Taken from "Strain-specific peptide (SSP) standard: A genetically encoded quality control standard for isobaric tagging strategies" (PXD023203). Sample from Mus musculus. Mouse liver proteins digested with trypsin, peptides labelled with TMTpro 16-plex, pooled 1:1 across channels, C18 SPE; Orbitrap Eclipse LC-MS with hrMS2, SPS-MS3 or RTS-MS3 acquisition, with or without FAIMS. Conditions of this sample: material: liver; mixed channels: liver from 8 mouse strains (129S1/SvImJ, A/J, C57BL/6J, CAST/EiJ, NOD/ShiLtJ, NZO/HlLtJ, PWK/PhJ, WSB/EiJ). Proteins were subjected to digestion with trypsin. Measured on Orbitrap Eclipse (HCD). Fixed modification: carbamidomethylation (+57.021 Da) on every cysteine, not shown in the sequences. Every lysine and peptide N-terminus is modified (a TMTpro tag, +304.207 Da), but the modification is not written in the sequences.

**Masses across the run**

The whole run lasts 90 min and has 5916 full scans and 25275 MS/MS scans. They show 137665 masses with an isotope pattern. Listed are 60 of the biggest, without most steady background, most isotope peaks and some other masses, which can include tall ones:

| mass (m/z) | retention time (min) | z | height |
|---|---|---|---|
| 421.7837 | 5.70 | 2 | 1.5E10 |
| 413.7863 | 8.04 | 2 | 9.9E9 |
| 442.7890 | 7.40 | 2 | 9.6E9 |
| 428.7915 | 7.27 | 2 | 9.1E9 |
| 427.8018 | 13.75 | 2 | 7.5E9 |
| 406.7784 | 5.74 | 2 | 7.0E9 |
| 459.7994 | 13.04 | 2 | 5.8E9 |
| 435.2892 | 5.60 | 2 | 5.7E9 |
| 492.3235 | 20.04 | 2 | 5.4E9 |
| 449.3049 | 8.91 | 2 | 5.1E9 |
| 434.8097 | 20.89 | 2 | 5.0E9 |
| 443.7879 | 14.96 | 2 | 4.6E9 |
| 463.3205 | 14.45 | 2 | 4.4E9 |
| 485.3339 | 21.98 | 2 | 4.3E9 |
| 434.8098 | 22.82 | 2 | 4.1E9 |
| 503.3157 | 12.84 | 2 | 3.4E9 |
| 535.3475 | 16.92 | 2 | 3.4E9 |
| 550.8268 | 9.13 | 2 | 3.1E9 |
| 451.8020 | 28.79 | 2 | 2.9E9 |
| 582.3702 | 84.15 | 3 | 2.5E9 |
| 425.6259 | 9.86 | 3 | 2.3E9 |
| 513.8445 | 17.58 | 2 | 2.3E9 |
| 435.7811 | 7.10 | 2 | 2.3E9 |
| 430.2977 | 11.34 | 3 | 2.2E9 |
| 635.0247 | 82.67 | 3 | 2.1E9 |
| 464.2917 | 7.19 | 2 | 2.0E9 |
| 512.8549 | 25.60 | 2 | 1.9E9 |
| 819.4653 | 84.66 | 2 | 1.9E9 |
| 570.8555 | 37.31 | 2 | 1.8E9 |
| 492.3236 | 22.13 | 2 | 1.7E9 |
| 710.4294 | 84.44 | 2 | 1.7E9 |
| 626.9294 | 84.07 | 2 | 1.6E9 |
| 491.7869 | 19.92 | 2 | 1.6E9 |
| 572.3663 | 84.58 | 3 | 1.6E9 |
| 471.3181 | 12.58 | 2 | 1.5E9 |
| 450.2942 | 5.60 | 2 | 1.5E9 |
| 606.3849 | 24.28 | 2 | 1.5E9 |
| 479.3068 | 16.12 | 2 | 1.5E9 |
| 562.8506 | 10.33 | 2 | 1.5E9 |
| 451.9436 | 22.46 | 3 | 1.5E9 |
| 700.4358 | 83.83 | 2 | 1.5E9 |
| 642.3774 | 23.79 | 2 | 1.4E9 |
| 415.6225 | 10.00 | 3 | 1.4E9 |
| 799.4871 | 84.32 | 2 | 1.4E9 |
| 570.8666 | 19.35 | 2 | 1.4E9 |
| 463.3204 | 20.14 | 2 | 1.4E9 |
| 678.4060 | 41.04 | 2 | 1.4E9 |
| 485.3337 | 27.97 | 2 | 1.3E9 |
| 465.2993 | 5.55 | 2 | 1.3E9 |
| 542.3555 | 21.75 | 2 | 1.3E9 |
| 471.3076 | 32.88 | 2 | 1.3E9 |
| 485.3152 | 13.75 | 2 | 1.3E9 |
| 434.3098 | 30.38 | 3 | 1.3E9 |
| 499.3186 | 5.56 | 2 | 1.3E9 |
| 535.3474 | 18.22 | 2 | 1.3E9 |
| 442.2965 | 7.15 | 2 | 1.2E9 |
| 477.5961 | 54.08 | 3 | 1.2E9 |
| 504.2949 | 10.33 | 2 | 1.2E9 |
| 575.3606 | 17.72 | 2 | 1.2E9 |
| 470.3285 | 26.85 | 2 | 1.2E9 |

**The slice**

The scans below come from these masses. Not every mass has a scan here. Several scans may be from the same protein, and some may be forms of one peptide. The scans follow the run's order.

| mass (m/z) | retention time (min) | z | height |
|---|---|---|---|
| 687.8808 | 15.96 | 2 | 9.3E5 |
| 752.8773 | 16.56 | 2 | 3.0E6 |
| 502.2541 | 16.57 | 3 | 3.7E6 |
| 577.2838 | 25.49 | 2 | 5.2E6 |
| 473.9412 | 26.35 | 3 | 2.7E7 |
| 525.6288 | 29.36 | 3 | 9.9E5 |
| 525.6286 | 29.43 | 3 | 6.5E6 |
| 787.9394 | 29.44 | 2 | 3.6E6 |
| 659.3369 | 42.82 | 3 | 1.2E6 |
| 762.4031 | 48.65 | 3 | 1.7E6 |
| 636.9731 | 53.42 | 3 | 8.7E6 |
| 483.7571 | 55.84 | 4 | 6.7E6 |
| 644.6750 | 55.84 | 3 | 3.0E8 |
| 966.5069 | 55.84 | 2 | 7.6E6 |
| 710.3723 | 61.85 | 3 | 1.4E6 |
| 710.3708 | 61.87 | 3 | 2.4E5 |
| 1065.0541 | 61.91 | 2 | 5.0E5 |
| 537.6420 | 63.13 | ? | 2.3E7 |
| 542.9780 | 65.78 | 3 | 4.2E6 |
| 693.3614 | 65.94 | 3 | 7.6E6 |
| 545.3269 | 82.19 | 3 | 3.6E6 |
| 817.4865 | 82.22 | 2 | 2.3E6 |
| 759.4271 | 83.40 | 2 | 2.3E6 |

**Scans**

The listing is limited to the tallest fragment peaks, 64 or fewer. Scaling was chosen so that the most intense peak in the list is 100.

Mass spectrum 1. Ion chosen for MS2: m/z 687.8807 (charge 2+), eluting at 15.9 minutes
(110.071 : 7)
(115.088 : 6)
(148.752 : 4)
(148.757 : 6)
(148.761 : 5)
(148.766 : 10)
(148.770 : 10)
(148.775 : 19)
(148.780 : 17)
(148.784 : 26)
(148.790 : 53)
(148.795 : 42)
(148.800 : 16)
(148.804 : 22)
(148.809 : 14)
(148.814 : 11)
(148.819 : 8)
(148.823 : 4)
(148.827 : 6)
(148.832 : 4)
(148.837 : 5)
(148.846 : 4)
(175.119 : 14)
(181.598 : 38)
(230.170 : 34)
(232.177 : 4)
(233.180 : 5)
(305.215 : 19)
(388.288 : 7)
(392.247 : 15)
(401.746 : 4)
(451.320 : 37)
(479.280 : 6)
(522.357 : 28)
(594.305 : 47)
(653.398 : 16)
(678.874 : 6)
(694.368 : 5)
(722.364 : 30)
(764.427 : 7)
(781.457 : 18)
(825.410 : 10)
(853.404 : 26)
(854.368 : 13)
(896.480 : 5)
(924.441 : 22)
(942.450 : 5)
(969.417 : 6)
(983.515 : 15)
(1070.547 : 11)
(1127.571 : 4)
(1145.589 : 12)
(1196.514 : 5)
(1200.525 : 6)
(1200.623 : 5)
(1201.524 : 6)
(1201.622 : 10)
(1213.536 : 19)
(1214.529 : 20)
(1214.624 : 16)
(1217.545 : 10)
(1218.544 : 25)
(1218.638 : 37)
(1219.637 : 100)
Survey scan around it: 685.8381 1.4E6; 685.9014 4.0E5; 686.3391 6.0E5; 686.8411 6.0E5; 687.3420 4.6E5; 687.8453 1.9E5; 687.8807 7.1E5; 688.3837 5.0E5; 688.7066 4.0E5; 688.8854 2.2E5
Matched peaks:
mz,ion
594.305,b3
451.320,y1
722.364,b4
522.357,y2
853.404,b5
924.441,b6
305.215,tag ion
781.457,y4
653.398,y3
392.247,b1
983.515,y6
825.410,a5
764.427,y4-NH3
678.874,p-H2O 2+
479.280,b2
694.368,a4
896.480,y5
Peptide call: SSDQMAK (0.99)
Protein: Carbonic anhydrase 3 (Ca3, P16015)

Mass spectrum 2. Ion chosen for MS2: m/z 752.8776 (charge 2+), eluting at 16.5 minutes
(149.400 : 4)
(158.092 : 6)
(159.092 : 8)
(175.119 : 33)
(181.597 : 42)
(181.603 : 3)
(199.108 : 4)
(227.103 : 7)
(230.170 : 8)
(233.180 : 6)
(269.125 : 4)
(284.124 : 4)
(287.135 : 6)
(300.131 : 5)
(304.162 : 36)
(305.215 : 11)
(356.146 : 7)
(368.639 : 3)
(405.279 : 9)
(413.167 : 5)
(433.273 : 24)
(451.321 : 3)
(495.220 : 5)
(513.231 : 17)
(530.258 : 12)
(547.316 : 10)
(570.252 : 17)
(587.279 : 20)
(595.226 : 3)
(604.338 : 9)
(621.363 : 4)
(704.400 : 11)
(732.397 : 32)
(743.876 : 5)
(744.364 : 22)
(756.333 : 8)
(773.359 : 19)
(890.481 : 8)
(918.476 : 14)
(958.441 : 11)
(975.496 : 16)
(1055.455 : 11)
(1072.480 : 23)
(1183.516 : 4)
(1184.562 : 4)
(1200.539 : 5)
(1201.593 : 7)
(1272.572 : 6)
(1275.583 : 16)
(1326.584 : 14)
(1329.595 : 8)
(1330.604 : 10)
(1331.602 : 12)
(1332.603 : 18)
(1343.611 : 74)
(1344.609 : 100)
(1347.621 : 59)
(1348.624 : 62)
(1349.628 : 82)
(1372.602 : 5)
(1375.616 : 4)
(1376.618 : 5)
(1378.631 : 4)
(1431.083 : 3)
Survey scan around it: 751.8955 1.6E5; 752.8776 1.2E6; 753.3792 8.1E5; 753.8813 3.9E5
Matched peaks:
mz,ion
304.162,y2
175.119,y1
732.397,b4
433.273,b1
1072.480,y9
744.364,p-NH3 2+
587.279,y5
773.359,y6
513.231,y4-NH3
570.252,y5-NH3
975.496,b6
918.476,b5
530.258,y4
704.400,a4
958.441,y8
305.215,tag ion
1055.455,y9-NH3
547.316,b2
604.338,b3
405.279,a1
890.481,a5
756.333,y6-NH3
159.092,imm W
356.146,internal-PEE
1201.593,b8
287.135,y2-NH3
158.092,y1-NH3
300.131,internal-NGQ
743.876,p-H2O 2+
413.167,internal-GPEE
284.124,internal-GPE
1184.562,b8-NH3
Peptide call: QNGQWGPEER (0.99)
Protein: Galectin-9 (Lgals9, O08573)

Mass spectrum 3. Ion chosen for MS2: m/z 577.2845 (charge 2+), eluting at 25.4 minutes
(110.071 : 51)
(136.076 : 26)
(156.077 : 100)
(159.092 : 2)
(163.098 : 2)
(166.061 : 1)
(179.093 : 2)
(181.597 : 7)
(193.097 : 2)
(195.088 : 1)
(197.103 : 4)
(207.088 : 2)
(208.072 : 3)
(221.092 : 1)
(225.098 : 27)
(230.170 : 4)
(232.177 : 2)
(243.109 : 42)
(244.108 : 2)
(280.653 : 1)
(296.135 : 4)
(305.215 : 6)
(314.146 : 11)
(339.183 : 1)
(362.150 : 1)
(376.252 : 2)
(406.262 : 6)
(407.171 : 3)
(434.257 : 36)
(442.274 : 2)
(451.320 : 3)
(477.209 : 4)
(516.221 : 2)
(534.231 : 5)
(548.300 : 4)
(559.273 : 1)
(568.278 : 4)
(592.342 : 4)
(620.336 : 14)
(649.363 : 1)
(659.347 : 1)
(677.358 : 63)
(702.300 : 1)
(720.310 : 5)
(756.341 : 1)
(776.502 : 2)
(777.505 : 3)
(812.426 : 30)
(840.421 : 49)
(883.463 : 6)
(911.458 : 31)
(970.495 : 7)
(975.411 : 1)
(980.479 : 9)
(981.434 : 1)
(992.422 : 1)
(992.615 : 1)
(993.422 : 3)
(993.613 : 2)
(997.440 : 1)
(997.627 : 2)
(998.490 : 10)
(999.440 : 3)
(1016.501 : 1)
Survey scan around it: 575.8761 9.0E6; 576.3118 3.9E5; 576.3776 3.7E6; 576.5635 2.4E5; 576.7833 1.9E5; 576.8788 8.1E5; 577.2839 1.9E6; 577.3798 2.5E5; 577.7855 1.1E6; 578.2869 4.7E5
Matched peaks:
mz,ion
156.077,y1
677.358,b3
110.071,imm H
840.421,b4
243.109,y2
434.257,b1
911.458,b5
812.426,a4
225.098,y2-H2O
136.076,imm Y
620.336,b2
314.146,y3
998.490,b6
980.479,b6-H2O
970.495,a6
883.463,a5
305.215,tag ion
406.262,a1
534.231,y5
720.310,y6
592.342,a2
568.278,p-H2O 2+
296.135,y3-H2O
477.209,y4
407.171,internal-WGY
244.108,internal-WG
159.092,imm W
193.097,internal-GY-CO
516.221,y5-H2O
649.363,a3
659.347,b3-H2O
702.300,y6-H2O
221.092,internal-GY
Peptide call: EWGYASH (0.99)
Protein: Carbonic anhydrase 3 (Ca3, P16015)

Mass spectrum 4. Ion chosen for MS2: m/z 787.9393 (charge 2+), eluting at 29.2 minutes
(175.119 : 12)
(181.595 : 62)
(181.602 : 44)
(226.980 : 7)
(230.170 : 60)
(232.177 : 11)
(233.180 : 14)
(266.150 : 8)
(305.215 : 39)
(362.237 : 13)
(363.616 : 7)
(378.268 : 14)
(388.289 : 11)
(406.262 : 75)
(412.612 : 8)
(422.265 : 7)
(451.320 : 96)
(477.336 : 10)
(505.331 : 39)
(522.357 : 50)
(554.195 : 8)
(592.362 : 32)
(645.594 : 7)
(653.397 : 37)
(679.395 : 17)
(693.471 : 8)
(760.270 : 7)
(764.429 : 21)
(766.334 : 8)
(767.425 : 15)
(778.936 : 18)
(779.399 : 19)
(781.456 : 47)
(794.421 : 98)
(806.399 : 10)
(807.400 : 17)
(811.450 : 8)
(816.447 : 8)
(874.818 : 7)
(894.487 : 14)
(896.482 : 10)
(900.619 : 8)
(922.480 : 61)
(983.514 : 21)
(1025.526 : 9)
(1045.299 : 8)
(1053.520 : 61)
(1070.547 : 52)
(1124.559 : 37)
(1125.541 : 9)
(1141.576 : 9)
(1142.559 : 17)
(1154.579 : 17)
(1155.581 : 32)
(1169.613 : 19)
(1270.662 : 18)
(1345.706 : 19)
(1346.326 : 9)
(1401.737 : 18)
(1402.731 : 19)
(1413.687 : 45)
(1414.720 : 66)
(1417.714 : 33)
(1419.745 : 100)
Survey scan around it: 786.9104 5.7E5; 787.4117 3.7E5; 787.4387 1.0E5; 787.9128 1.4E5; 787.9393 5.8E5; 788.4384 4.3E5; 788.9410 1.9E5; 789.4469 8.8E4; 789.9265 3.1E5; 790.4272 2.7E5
Relative to scan 1, the neutral mass is about 200.12 Da heavier. The peaks in common include that scan's y1, y2, y3, y4, y5 and y6. Shifted by that mass: that scan's b1 to 592.362 (b3 here), b2 to 679.395 (b4 here), b3 to 794.421 (b5 here), b4 to 922.480 (b6 here), b5 to 1053.520 (b7 here).
Matched peaks:
mz,ion
794.421,b5
451.320,y1
406.262,b1
922.480,b6
1053.520,b7
1070.547,y7
522.357,y2
781.456,y4
505.331,b2
305.215,tag ion
653.397,y3
1124.559,b8
592.362,b3
764.429,y4-NH3
983.514,y6
1169.613,y8
778.936,p-H2O 2+
679.395,b4
378.268,a1
894.487,a6
477.336,a2
896.482,y5
1025.526,a7
Peptide call: TVSSDQMAK (0.99)
Protein: Carbonic anhydrase 3 (Ca3, P16015)

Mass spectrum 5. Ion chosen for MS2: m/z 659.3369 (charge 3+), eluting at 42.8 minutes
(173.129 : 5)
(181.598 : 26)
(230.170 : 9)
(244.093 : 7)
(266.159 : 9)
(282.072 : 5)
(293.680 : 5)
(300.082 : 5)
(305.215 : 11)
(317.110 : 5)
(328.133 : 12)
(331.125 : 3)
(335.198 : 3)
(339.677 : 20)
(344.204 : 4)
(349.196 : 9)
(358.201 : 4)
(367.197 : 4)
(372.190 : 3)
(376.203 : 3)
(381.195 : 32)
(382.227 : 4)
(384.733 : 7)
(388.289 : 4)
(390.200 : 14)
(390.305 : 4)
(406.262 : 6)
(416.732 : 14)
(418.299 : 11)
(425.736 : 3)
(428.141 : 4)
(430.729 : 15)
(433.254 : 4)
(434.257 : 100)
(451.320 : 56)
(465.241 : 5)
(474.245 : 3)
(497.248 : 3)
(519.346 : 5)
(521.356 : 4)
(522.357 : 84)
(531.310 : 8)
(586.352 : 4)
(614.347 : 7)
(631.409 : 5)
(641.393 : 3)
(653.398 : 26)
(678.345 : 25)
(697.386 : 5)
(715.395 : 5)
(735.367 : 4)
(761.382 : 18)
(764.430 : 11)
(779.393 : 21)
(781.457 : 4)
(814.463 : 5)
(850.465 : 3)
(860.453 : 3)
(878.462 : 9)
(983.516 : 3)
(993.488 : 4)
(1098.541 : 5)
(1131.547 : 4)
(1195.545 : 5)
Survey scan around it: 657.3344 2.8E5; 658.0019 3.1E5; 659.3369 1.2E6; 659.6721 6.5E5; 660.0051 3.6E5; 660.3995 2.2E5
Relative to scan 4, this peptide measures about 401.12 Da heavier. The peaks in common include scan 4's y1, y2, y3, y4 and y6. Moved by the same mass: scan 4's b3 to 993.488 (b6 here), b5 to 1195.545 (b8 here).
Matched peaks:
mz,ion
434.257,b1
522.357,y2
451.320,y1
653.398,y3
678.345,b3
779.393,b4
761.382,b4-H2O
305.215,tag ion
764.430,y4-NH3
878.462,b5
531.310,b2
614.347,b3-CH4SO
244.093,internal-DQ
406.262,a1
1098.541,y7
1195.545,b8
715.395,b4-CH4SO
814.463,b5-CH4SO
781.457,y4
993.488,b6
1131.547,b8-CH4SO
860.453,b5-H2O
331.125,internal-SDQ
983.516,y6
850.465,a5
Peptide call: EPM(+15.99)TVS(+27.99)SDQMAK (0.85)
Protein: Carbonic anhydrase 3 (Ca3, P16015)

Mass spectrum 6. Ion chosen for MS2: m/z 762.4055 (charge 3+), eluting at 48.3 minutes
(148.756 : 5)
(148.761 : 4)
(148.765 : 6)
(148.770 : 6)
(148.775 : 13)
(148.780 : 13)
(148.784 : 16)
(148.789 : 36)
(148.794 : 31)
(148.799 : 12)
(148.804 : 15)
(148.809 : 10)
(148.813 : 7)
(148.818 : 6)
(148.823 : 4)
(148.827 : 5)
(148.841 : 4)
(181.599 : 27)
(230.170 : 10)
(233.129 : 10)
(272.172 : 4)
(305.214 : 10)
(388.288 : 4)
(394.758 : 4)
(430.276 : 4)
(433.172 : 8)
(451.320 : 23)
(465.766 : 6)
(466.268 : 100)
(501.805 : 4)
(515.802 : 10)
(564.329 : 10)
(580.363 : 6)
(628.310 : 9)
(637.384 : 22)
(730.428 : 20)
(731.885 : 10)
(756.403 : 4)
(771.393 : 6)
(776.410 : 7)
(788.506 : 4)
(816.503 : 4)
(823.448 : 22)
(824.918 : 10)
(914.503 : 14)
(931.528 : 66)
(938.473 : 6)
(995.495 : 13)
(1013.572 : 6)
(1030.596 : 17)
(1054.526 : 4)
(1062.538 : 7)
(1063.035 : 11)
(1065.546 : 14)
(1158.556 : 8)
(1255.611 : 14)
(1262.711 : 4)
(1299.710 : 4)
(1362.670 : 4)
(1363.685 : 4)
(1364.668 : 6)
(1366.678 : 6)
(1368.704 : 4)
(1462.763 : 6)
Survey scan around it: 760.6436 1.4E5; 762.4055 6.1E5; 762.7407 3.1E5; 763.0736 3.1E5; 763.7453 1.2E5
Matched peaks:
mz,ion
466.268,b5 2+
931.528,b5
451.320,y1
637.384,y3
823.448,y5
1030.596,b6
914.503,b5-NH3
1255.611,y9
995.495,y7
515.802,b6 2+
305.214,tag ion
564.329,b7 2+
824.918,b12 2+
731.885,b10 2+
628.310,y9 2+
433.172,internal-PYGD
1158.556,y8
1462.763,b10
938.473,y6
1013.572,b6-NH3
580.363,y2
788.506,a4
816.503,b4
756.403,p-H2O 3+
Peptide call: RNQLDVPYGDGEGEK (0.99)
Protein: Kynurenine formamidase (Afmid, Q8K4H1)

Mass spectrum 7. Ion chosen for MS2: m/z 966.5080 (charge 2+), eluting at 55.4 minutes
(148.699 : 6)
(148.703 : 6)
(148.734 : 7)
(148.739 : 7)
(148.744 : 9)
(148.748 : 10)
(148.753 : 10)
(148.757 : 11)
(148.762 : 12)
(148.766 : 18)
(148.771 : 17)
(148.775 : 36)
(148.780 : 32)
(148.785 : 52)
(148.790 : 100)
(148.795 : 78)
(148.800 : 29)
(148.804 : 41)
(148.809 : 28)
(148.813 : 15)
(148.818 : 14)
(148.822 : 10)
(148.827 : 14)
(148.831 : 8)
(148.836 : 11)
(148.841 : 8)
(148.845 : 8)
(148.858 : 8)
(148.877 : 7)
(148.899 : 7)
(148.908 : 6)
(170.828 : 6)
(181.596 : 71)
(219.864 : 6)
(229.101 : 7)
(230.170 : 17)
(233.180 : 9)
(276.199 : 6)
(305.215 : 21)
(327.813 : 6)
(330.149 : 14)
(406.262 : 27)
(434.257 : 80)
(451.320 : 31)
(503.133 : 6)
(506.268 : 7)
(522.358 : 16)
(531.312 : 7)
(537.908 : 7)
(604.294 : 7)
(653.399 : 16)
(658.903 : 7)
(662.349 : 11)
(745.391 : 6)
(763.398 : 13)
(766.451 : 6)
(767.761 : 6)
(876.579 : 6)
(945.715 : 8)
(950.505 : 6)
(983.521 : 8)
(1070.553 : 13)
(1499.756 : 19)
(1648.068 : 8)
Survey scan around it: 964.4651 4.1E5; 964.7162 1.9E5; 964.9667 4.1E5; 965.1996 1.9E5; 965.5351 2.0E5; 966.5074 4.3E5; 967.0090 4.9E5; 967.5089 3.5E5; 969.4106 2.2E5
Compared with scan 4, this peptide measures about 357.14 Da heavier. Shared peaks include that scan's y1, y2, y3, y6 and y7. Moved by the same mass: that scan's b1 to 763.398 (b4 here).
Matched peaks:
mz,ion
434.257,b1
451.320,y1
406.262,a1
305.215,tag ion
653.399,y3
522.358,y2
330.149,internal-PMT
763.398,b4
1070.553,y7
662.349,b3
983.521,y6
531.312,b2
745.391,b4-H2O
Peptide call: EPMTVSSDQMAK (0.99)
Protein: Carbonic anhydrase 3 (Ca3, P16015)

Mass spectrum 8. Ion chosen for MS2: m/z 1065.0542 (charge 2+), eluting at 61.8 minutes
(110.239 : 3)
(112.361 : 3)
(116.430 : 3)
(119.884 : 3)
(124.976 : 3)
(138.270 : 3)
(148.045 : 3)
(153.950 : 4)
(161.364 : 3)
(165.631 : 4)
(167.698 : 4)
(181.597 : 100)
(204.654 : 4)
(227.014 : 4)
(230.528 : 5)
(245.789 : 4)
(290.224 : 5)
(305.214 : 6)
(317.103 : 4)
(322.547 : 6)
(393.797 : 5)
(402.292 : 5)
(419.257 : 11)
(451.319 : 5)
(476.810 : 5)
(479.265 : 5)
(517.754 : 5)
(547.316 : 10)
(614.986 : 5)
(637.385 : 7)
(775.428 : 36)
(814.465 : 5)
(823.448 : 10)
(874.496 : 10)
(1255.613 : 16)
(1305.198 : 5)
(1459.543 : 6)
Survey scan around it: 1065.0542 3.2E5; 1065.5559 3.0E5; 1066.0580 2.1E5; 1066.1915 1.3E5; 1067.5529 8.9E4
Compared with scan 6, the neutral mass is about 156.10 Da lighter. Shared peaks include that scan's y1, y3, y5 and y9. Moved by the same mass: scan 6's b5 to 775.428 (b4 here), b6 to 874.496 (b5 here).
Matched peaks:
mz,ion
775.428,b4
1255.613,y9
419.257,b1
823.448,y5
547.316,b2
874.496,b5
637.385,y3
305.214,tag ion
451.319,y1
Peptide call: NQLDVPYGDGEGEK (0.99)
Protein: Kynurenine formamidase (Afmid, Q8K4H1)

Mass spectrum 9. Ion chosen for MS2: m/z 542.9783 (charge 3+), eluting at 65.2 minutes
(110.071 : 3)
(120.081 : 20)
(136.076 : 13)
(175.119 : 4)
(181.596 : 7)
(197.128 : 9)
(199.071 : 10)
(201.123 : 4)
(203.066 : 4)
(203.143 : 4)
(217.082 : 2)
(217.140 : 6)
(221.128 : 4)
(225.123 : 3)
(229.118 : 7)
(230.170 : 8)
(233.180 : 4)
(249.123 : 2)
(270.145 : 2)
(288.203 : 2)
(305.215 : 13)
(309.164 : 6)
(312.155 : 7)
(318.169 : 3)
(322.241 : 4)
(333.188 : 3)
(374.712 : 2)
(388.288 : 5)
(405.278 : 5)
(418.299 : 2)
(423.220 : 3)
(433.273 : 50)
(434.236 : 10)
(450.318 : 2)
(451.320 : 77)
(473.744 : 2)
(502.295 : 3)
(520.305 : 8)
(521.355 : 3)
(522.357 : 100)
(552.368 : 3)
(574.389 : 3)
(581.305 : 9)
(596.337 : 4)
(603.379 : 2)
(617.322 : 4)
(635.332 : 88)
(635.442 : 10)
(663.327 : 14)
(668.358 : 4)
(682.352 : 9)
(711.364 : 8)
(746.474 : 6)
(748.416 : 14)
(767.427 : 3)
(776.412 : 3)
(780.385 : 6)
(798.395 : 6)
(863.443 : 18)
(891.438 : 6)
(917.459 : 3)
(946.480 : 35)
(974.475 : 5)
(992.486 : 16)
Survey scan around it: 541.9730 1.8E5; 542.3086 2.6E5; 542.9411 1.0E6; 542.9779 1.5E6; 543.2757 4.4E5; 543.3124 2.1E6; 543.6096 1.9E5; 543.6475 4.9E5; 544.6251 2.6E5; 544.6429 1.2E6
Matched peaks:
mz,ion
522.357,y2
451.320,y1
433.273,b1
863.443,b5
992.486,b6
748.416,b4
305.215,tag ion
199.071,internal-SE-H2O
635.442,y3
746.474,y4-H2O
974.475,b6-H2O
405.278,a1
217.082,internal-SE
Peptide call: QVSEDELAK (0.95)
Protein: 4930503L19Rik (4930503L19Rik, G8CZ47)

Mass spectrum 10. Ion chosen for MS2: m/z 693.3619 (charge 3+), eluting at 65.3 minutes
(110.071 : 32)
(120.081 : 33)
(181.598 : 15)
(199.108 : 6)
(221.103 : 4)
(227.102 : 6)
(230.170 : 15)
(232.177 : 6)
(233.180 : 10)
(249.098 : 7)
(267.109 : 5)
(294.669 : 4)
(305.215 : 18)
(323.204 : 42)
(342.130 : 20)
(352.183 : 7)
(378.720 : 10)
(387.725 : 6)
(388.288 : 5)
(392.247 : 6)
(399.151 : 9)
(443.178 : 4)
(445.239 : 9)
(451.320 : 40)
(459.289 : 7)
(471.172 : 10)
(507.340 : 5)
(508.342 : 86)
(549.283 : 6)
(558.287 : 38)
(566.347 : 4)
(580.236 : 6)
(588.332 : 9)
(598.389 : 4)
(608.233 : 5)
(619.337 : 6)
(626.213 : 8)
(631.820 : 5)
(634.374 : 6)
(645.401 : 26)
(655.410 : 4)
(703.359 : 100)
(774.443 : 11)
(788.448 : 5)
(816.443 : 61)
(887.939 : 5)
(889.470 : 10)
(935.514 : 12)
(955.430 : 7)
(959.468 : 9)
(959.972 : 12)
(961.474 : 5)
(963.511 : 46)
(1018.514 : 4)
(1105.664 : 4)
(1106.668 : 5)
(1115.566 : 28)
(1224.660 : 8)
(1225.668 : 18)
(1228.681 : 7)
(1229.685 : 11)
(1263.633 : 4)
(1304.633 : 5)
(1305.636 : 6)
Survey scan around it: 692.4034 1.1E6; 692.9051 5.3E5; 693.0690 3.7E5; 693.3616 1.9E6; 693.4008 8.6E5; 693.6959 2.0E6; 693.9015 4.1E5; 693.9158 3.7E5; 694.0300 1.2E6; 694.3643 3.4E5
Matched peaks:
mz,ion
703.359,b4
508.342,y2
816.443,b5
963.511,b6
323.204,y3 2+
451.320,y1
558.287,y7 2+
120.081,imm F
110.071,imm H
1115.566,y7
645.401,y3
342.130,internal-PED
305.215,tag ion
935.514,a6
774.443,y4
378.720,y4-H2O 2+
889.470,y5
471.172,internal-PEDE
445.239,y5 2+
588.332,b3
459.289,b2
249.098,internal-EH-H2O
387.725,y4 2+
549.283,y7-H2O 2+
227.102,internal-PE
1305.636,b9 isotope
199.108,internal-PE-CO
788.448,a5
1304.633,b9
267.109,internal-EH
631.820,y8 2+
608.233,internal-PEDEH
1018.514,y6
Peptide call: PGEDLFPEDEHGK (0.99)
Protein: Aldo-keto reductase family 1, member C19 (Akr1c19, G3X9Y6)

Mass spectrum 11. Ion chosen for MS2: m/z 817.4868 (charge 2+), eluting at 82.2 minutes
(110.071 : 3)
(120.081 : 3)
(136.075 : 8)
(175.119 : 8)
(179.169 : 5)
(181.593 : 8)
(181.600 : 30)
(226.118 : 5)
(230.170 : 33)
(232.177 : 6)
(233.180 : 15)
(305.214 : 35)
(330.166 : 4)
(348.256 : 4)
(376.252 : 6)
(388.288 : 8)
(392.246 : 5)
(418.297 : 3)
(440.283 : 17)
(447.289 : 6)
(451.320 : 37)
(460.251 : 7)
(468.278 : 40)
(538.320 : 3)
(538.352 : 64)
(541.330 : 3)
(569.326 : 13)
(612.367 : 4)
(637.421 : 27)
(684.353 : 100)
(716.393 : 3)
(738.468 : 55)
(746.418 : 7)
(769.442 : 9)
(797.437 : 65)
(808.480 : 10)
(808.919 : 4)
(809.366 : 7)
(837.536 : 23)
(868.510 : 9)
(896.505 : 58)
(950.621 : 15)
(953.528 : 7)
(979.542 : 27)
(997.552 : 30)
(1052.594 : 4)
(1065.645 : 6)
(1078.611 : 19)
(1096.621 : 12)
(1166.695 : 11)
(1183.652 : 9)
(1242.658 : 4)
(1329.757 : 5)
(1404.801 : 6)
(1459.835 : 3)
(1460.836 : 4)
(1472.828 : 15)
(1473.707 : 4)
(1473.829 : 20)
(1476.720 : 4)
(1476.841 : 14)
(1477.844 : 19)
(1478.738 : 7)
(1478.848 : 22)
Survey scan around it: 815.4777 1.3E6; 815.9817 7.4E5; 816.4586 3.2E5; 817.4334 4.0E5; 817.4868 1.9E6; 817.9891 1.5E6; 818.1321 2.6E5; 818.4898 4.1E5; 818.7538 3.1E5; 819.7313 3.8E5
Matched peaks:
mz,ion
684.353,b3
797.437,b4
538.352,y2
896.505,b5
738.468,y4
468.278,b1
451.320,y1
305.214,tag ion
997.552,b6
979.542,b6-H2O
637.421,y3
837.536,y5
1078.611,b7-H2O
440.283,a1
950.621,y6
569.326,b2
1096.621,b7
1166.695,y8
808.480,p-H2O 2+
1183.652,b8
868.510,a5
769.442,a4
136.075,imm Y
1065.645,y7
330.166,internal-TDL
541.330,a2
Peptide call: YTDLVTVSK (0.99)
Protein: Ras GTPase-activating-like protein IQGAP2 (Iqgap2, Q3UQ44)

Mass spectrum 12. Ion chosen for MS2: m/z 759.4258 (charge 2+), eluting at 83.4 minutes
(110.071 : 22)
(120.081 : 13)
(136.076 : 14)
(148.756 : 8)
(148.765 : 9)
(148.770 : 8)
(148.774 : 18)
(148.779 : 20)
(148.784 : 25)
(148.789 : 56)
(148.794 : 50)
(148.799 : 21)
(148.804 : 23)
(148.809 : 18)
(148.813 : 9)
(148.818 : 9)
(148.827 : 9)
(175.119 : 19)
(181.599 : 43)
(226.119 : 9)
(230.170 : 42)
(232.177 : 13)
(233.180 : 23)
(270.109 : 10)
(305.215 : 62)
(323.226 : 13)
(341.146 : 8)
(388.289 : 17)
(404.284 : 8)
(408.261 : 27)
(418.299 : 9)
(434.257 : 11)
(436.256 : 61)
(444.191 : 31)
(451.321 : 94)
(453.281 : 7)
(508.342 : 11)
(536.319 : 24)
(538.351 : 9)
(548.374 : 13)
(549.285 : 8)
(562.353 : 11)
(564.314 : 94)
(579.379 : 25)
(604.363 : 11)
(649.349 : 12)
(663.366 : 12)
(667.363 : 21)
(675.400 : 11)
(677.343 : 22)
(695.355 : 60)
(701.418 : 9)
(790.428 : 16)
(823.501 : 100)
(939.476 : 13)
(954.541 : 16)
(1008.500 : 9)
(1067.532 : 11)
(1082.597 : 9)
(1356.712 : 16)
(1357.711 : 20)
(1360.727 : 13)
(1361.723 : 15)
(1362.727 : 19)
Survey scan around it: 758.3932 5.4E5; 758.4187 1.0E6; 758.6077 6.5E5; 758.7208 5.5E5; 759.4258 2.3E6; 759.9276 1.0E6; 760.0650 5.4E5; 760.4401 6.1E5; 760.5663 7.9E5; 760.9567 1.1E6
Matched peaks:
mz,ion
823.501,y4
564.314,b2
451.321,y1
305.215,tag ion
436.256,b1
695.355,b3
408.261,a1
579.379,y2
536.319,a2
677.343,b3-H2O
667.363,a3
954.541,y5
939.476,b5
120.081,imm F
1067.532,b6
562.353,y2-NH3
1082.597,y6
Peptide call: MQMPFQK (0.99)
Protein: Galectin-9 (Lgals9, O08573)

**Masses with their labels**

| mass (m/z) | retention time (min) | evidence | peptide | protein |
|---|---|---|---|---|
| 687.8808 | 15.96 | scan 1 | SSDQMAK | Ca3 |
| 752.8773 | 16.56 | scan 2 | QNGQWGPEER | Lgals9 |
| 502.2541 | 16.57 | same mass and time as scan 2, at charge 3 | QNGQWGPEER | Lgals9 |
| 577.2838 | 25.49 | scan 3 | EWGYASH | Ca3 |
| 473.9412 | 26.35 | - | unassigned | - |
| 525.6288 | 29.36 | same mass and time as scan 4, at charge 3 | TVSSDQMAK | Ca3 |
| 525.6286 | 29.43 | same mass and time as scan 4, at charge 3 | TVSSDQMAK | Ca3 |
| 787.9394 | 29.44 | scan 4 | TVSSDQMAK | Ca3 |
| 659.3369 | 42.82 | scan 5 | EPM(+15.99)TVS(+27.99)SDQMAK | Ca3 |
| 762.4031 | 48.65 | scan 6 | RNQLDVPYGDGEGEK | Afmid |
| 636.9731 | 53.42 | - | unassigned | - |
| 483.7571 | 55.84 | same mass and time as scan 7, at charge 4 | EPMTVSSDQMAK | Ca3 |
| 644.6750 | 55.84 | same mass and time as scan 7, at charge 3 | EPMTVSSDQMAK | Ca3 |
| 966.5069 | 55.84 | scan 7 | EPMTVSSDQMAK | Ca3 |
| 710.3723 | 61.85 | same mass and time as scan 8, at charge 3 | NQLDVPYGDGEGEK | Afmid |
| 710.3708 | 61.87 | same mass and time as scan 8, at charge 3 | NQLDVPYGDGEGEK | Afmid |
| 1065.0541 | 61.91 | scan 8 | NQLDVPYGDGEGEK | Afmid |
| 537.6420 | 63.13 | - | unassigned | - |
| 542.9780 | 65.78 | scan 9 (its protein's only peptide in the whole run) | QVSEDELAK | 4930503L19Rik (G8CZ47) (rests on one peptide) |
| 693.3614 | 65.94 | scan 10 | PGEDLFPEDEHGK | Akr1c19 |
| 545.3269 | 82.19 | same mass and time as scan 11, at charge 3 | YTDLVTVSK | Iqgap2 |
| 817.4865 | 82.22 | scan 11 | YTDLVTVSK | Iqgap2 |
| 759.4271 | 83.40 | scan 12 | MQMPFQK | Lgals9 |

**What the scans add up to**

- Scans 1, 3, 4, 5 and 7: 4 peptides of Carbonic anhydrase 3 (Ca3, P16015). These scans cover residues 4-10 and 213-224 of its 260 residues.
- Scans 2 and 12: 2 peptides of Galectin-9 (Lgals9, O08573). These scans cover residues 77-86 and 88-94 of its 353 residues.
- Scans 6 and 8: 2 peptides of Kynurenine formamidase (Afmid, Q8K4H1). These scans cover residues 59-73 of its 305 residues.